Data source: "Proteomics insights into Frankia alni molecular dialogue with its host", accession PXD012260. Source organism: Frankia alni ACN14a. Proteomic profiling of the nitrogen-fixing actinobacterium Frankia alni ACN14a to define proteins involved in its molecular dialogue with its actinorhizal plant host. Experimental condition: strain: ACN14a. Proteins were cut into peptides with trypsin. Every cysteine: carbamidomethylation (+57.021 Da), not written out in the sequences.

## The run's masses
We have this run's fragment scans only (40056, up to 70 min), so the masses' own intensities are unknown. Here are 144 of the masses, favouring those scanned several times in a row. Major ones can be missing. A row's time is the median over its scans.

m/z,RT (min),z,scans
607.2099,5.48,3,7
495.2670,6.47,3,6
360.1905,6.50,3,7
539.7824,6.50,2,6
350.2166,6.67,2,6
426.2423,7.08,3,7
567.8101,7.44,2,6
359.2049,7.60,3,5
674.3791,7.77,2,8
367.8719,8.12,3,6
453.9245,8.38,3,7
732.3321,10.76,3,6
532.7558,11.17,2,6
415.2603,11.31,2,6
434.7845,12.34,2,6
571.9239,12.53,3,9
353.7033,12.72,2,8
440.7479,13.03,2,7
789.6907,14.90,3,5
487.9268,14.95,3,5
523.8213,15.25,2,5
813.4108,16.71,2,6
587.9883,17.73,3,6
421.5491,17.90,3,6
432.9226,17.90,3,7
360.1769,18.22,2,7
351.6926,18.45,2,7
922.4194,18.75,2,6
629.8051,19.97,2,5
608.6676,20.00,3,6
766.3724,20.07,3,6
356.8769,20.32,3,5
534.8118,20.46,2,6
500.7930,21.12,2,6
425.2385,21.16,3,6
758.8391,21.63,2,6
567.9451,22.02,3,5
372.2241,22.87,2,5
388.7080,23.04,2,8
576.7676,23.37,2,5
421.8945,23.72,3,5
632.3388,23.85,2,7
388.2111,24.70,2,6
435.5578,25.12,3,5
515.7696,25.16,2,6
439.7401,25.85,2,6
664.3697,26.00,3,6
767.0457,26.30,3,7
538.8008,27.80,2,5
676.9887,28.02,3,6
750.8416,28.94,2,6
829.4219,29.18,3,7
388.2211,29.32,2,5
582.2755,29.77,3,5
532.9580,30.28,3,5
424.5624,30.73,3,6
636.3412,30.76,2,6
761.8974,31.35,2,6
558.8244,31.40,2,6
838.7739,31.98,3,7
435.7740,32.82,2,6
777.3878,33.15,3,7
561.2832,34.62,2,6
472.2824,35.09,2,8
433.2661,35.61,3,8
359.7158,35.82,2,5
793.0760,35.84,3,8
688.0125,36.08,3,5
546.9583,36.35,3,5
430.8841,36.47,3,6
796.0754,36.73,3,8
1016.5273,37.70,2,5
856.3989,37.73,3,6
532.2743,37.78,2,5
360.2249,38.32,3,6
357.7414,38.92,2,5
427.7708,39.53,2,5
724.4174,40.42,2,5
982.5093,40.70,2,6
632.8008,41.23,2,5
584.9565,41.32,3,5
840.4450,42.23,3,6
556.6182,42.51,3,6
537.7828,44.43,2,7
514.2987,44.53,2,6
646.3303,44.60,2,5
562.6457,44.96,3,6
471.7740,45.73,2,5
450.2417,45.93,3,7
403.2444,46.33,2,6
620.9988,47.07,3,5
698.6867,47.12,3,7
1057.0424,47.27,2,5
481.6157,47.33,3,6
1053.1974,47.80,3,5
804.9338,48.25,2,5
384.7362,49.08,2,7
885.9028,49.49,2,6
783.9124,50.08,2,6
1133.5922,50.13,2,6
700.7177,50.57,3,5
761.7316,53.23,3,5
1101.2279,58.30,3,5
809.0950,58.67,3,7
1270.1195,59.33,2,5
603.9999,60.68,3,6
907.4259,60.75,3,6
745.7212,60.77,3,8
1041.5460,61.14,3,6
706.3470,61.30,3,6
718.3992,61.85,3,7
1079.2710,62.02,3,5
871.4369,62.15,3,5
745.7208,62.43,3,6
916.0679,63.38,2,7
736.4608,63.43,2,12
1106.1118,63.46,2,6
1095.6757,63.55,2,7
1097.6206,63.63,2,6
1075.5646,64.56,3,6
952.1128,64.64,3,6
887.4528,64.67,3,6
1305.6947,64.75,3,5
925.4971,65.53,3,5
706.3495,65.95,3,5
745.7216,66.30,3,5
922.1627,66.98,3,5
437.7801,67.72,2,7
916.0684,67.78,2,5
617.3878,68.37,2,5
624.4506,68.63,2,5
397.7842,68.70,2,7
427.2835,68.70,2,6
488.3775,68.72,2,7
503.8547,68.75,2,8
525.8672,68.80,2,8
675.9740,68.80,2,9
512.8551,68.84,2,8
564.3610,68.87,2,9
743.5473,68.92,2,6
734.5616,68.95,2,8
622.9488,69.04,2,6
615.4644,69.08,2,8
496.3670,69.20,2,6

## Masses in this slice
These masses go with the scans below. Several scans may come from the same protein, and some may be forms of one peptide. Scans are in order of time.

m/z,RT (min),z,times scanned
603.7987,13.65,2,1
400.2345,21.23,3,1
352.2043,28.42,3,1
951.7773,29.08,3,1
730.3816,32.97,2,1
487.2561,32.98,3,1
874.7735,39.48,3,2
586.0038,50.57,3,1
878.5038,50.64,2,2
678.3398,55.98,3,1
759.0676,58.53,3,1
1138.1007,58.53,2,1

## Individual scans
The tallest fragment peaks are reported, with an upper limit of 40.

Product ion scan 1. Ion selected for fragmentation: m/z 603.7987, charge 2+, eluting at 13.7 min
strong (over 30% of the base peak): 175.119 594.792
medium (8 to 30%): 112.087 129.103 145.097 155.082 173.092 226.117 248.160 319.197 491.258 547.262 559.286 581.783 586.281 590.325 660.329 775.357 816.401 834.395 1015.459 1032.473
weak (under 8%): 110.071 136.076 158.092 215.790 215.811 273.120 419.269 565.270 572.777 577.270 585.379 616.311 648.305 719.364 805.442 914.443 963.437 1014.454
Candidate peptides:
1. QFRDTPATDR [99%]
From: Phosphoribosylformylglycinamidine synthase subunit PurL (purL, Q0RB35)
What each peak is:
- y1, 175.119
- precursor-18(2+), 594.792
- b9, 1032.473
- y6, 660.329
- y5, 559.286
- b4, 547.262
- internal AT, 173.092
- internal AT-18, 155.082
- internal AT-28, 145.097
- b9-17, 1015.459
- y7, 775.357
- Imm-R-17, 112.087
- b7, 816.401
- y1-17, 158.092
- y2-17, 273.120
- y8-17, 914.443
- b9-18, 1014.454
- b5, 648.305

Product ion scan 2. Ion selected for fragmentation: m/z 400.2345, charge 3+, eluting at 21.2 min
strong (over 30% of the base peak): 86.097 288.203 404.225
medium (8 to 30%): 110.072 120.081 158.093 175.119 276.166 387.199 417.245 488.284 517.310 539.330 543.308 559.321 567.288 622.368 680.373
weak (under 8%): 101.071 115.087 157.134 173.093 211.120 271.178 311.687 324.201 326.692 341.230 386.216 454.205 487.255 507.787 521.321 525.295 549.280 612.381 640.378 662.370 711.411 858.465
Candidate peptides:
1. LARPTTAAELR [99%]
From: Phosphoribosylformylglycinamidine synthase subunit PurL (purL, Q0RB35)
What each peak is:
- Imm-L/I, 86.097
- y2, 288.203
- y4, 488.284
- y1, 175.119
- y10(2+), 543.308
- y3, 417.245
- y5, 559.321
- y1-17, 158.093
- b6-18, 622.368
- b5, 539.330
- b6, 640.378
- b5-18, 521.321
- a2, 157.134
- b7, 711.411
- y2-17, 271.178
- y9(2+), 507.787
- a6, 612.381
- b6-18(2+), 311.687
- y8, 858.465
- b3, 341.230
- b3-17, 324.201
- internal TA, 173.093

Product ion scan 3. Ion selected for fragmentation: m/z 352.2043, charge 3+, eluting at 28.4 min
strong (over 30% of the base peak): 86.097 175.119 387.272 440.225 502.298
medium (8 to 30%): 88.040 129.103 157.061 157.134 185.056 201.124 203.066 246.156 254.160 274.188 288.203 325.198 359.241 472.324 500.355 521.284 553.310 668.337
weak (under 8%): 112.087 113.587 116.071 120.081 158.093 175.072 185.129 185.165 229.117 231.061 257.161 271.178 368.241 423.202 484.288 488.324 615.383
Candidate peptides:
1. RPADLDLVR [99%]
From: Phosphoribosylformylglycinamidine synthase subunit PurL (purL, Q0RB35)
What each peak is:
- Imm-L/I, 86.097
- b4, 440.225
- y3, 387.272
- y1, 175.119
- y4, 502.298
- y2, 274.188
- Imm-D, 88.040
- internal DL-28, 201.124
- b2, 254.160
- b6, 668.337
- b3, 325.198
- b5, 553.310
- internal DL, 229.117
- y2-17, 257.161
- y5, 615.383
- y1-17, 158.093
- Imm-R-17, 112.087
- y4-18, 484.288
- b4-17, 423.202

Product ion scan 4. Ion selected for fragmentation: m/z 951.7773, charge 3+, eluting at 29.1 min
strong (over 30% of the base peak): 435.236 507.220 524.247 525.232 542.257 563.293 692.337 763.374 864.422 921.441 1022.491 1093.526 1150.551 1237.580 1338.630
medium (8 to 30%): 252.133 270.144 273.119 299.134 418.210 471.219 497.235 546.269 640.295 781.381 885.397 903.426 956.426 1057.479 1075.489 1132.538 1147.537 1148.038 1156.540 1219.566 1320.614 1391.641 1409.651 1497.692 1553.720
Candidate peptides:
1. TGNPTAPAATSETTGSATSGATGTAEQPYR [99%]
From: Phosphoribosylformylglycinamidine synthase subunit PurL (purL, Q0RB35)
What each peak is:
- y8, 921.441
- y3, 435.236
- b6, 542.257
- y11, 1150.551
- y9, 1022.491
- b6-17, 525.232
- y12, 1237.580
- y13, 1338.630
- b6-18, 524.247
- y6, 763.374
- y4, 563.293
- y10, 1093.526
- y7, 864.422
- y5, 692.337
- b3, 273.119
- y24-18(2+)+i, 1148.038
- y8-18, 903.426
- internal PTA-18, 252.133
- y12-18, 1219.566
- y3-17, 418.210
- y16, 1553.720
- b9, 781.381
- b5, 471.219
- y11-18, 1132.538
- internal PTA, 270.144
- y13-18, 1320.614
- y24-18(2+), 1147.537
- y24(2+), 1156.540
- b17-18, 1497.692
- y4-17, 546.269

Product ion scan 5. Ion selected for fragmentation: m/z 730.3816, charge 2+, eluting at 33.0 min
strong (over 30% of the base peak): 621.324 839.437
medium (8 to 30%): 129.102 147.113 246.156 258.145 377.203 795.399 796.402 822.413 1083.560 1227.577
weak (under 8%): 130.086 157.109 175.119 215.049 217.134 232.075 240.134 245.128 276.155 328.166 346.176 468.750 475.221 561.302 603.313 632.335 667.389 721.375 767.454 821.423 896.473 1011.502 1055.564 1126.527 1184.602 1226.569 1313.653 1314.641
Candidate peptides:
1. RPSVQVGDPFTEK [99%]
From: Phosphoribosylformylglycinamidine synthase subunit PurL (purL, Q0RB35)
What each peak is:
- b8, 839.437
- y5, 621.324
- y3, 377.203
- y1, 147.113
- y1-18, 129.102
- y2-18, 258.145
- b8-17, 822.413
- b10, 1083.560
- precursor-18(2+), 721.375
- y2, 276.155
- y5-18, 603.313
- y1-17, 130.086
- b12, 1313.653
- internal PFT, 346.176
- internal PFTE, 475.221
- internal PF, 245.128
- b9(2+), 468.750
- internal PFT-18, 328.166
- a10, 1055.564
- b8-18, 821.423
- b11, 1184.602
- b6, 667.389
- internal PF-28, 217.134

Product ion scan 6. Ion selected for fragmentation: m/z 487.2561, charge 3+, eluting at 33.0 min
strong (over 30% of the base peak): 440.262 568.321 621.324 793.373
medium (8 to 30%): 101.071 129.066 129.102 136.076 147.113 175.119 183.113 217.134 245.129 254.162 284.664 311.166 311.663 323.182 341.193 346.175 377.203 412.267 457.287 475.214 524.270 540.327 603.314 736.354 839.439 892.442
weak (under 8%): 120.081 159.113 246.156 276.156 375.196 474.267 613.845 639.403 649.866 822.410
The same neutral mass as scan 5, in a different charge state and at about the same time. The peaks in common include scan 5's b8, y1, y2, y3 and y5.
Candidate peptides:
1. RPSVQVGDPFTEK [99%]
From: Phosphoribosylformylglycinamidine synthase subunit PurL (purL, Q0RB35)
What each peak is:
- y5, 621.324
- b5, 568.321
- b4, 440.262
- y7, 793.373
- y5(2+), 311.166
- a4, 412.267
- y3, 377.203
- Imm-Q, 101.071
- b3, 341.193
- b5(2+), 284.664
- b2, 254.162
- a5, 540.327
- y8, 892.442
- y4, 524.270
- y1-18, 129.102
- b8, 839.439
- y1, 147.113
- y5-18, 603.314
- b3-18, 323.182
- internal PF-28, 217.134
- internal PFT, 346.175
- internal PF, 245.129
- y6, 736.354
- Imm-F, 120.081
- y2, 276.156
- b8-17, 822.410

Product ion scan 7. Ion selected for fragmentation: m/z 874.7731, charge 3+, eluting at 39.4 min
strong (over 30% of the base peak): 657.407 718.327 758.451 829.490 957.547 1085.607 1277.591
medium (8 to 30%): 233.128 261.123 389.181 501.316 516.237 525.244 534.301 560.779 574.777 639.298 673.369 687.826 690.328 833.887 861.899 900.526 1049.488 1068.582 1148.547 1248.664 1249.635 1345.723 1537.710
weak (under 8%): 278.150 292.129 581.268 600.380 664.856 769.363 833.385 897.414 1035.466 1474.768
Candidate peptides:
1. IESHNHPSFVEPYQGAATGVGGIVR [99%]
From: Phosphoribosylformylglycinamidine synthase subunit PurL (purL, Q0RB35)
What each peak is:
- y11, 957.547
- b11, 1277.591
- y9, 829.490
- y8, 758.451
- y12, 1085.607
- y7, 657.407
- b6, 718.327
- y14, 1345.723
- b11(2+), 639.298
- internal PY-28, 233.128
- b10, 1148.547
- b12(2+), 687.826
- internal PYQ, 389.181
- y10, 900.526
- y5, 501.316
- internal PY, 261.123
- b9-18(2+), 516.237
- y14(2+), 673.369
- y13, 1248.664
- y12-17, 1068.582
- b14(2+)+i, 833.887
- b10(2+), 574.777
- b13, 1537.710
- b15(2+), 861.899
- b9(2+), 525.244
- b9, 1049.488
- a6, 690.328
- y12-18(2+), 534.301
- b14(2+), 833.385
- y14-17(2+), 664.856
- y6, 600.380
- b13(2+), 769.363
- internal YQ, 292.129
- b5, 581.268
- y15, 1474.768
- b16(2+), 897.414

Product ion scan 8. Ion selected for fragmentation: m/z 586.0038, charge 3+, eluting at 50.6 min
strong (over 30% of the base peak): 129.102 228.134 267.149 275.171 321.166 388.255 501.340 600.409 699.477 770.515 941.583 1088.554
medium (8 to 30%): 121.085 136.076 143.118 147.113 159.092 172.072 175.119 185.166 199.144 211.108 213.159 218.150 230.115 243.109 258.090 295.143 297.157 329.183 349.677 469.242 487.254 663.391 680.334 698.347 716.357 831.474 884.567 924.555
Candidate peptides:
1. VQTSAATGVGNAVVLLGAK [99%]
From: Phosphoribosylformylglycinamidine synthase subunit PurL (purL, Q0RB35)
What each peak is:
- y6, 600.409
- y1-18, 129.102
- y7, 699.477
- y10, 941.583
- y5, 501.340
- b2, 228.134
- y3, 275.171
- y4, 388.255
- y8, 770.515
- b8-18, 698.347
- y10-17, 924.555
- b2-17, 211.108
- y1, 147.113
- b8, 716.357
- y2, 218.150
- internal GN, 172.072
- internal GNA, 243.109
- b5-18, 469.242
- b3, 329.183
- b5, 487.254
- internal VL-28, 185.166
- internal VV, 199.144
- internal VL, 213.159
- internal QT, 230.115

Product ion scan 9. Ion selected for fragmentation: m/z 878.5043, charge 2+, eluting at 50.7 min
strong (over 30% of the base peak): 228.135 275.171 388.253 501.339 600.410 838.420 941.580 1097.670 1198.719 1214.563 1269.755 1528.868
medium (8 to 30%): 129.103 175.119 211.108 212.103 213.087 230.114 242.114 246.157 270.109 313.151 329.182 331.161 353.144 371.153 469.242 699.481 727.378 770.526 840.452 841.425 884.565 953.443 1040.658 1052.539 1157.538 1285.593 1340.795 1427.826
Same neutral mass as scan 8, in a different charge state and at about the same time. Recurring here: that scan's b2, b3, y3, y4, y5, y6, y7 and y10.
Candidate peptides:
1. VQTSAATGVGNAVVLLGAK [99%]
From: Phosphoribosylformylglycinamidine synthase subunit PurL (purL, Q0RB35)
What each peak is:
- y10, 941.580
- b2, 228.135
- y12, 1097.670
- y13, 1198.719
- y14, 1269.755
- y5, 501.339
- y6, 600.410
- y3, 275.171
- y17, 1528.868
- y4, 388.253
- b3, 329.182
- b2-17, 211.108
- y16, 1427.826
- y11, 1040.658
- y15, 1340.795
- internal QT, 230.114
- b5-18, 469.242
- y7, 699.481
- internal QT-18, 212.103
- y9, 884.565
- y1-18, 129.103
- internal TSAA, 331.161

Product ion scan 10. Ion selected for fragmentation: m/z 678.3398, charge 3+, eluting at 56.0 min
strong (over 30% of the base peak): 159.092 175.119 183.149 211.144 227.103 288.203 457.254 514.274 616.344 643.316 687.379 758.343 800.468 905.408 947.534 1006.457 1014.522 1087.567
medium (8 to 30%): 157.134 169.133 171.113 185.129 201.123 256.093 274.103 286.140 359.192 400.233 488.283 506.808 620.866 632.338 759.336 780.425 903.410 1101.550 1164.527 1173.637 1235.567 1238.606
Candidate peptides:
1. DGIGGVSVLASATFDEGGGPAR [90%]
From: Phosphoribosylformylglycinamidine synthase subunit PurL (purL, Q0RB35)
What each peak is:
- y6, 514.274
- y8, 758.343
- y1, 175.119
- y7, 643.316
- y9, 905.408
- y10, 1006.457
- y5, 457.254
- y12, 1164.527
- y13, 1235.567
- y4, 400.233
- b3, 286.140
- b9-18, 780.425

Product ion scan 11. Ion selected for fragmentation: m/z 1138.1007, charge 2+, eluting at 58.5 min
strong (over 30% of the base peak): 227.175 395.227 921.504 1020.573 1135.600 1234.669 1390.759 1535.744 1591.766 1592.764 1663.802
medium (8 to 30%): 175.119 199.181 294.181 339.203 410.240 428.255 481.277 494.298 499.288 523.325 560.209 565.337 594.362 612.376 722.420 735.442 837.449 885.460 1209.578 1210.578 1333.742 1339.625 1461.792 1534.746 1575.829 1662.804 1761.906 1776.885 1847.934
Candidate peptides:
1. LLVGMGENAGVVDVGEGLAVTFK [99%]
From: Phosphoribosylformylglycinamidine synthase subunit PurL (purL, Q0RB35)
What each peak is:
- y12, 1234.669
- y14, 1390.759
- y9, 921.504
- y11, 1135.600
- y3, 395.227
- b2, 227.175
- y10, 1020.573
- y7, 735.442
- y5, 565.337
- a2, 199.181
- y4, 494.298
- y18, 1761.906
- y15, 1461.792
- y16, 1575.829
- y2, 294.181
- y13, 1333.742

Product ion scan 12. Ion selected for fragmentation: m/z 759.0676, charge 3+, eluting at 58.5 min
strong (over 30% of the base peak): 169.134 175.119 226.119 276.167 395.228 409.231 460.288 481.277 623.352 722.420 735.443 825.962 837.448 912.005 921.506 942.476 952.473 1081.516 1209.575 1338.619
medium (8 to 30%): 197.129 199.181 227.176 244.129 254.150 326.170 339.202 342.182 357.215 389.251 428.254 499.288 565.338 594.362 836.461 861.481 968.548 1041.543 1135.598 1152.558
Same neutral mass as scan 11, in a different charge state and at about the same time. Shared peaks include that scan's b2, y3, y5, y7, y9 and y11.
Candidate peptides:
1. LLVGMGENAGVVDVGEGLAVTFK [90%]
From: Phosphoribosylformylglycinamidine synthase subunit PurL (purL, Q0RB35)
What each peak is:
- y9, 921.506
- y7, 735.443
- b10, 942.476
- y3, 395.228
- y11, 1135.598
- b2, 227.176
- b11, 1041.543
- a2, 199.181
- y5, 565.338

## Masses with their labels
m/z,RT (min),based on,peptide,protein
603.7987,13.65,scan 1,QFRDTPATDR,purL
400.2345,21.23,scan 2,LARPTTAAELR,purL
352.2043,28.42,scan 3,RPADLDLVR,purL
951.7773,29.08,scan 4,TGNPTAPAATSETTGSATSGATGTAEQPYR,purL
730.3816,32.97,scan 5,RPSVQVGDPFTEK,purL
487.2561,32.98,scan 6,RPSVQVGDPFTEK,purL
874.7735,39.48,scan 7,IESHNHPSFVEPYQGAATGVGGIVR,purL
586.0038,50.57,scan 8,VQTSAATGVGNAVVLLGAK,purL
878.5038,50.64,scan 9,VQTSAATGVGNAVVLLGAK,purL
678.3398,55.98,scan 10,DGIGGVSVLASATFDEGGGPAR,purL
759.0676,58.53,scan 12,LLVGMGENAGVVDVGEGLAVTFK,purL
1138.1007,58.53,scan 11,LLVGMGENAGVVDVGEGLAVTFK,purL

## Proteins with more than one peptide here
- Scans 1, 2, 3, 4, 5, 6, 7, 8, 9, 10, 11 and 12: 9 peptides of Phosphoribosylformylglycinamidine synthase subunit PurL (purL, Q0RB35). These scans cover residues 27-56, 103-160, 238-256, 260-294, 433-441 and 450-460 of its 795 residues.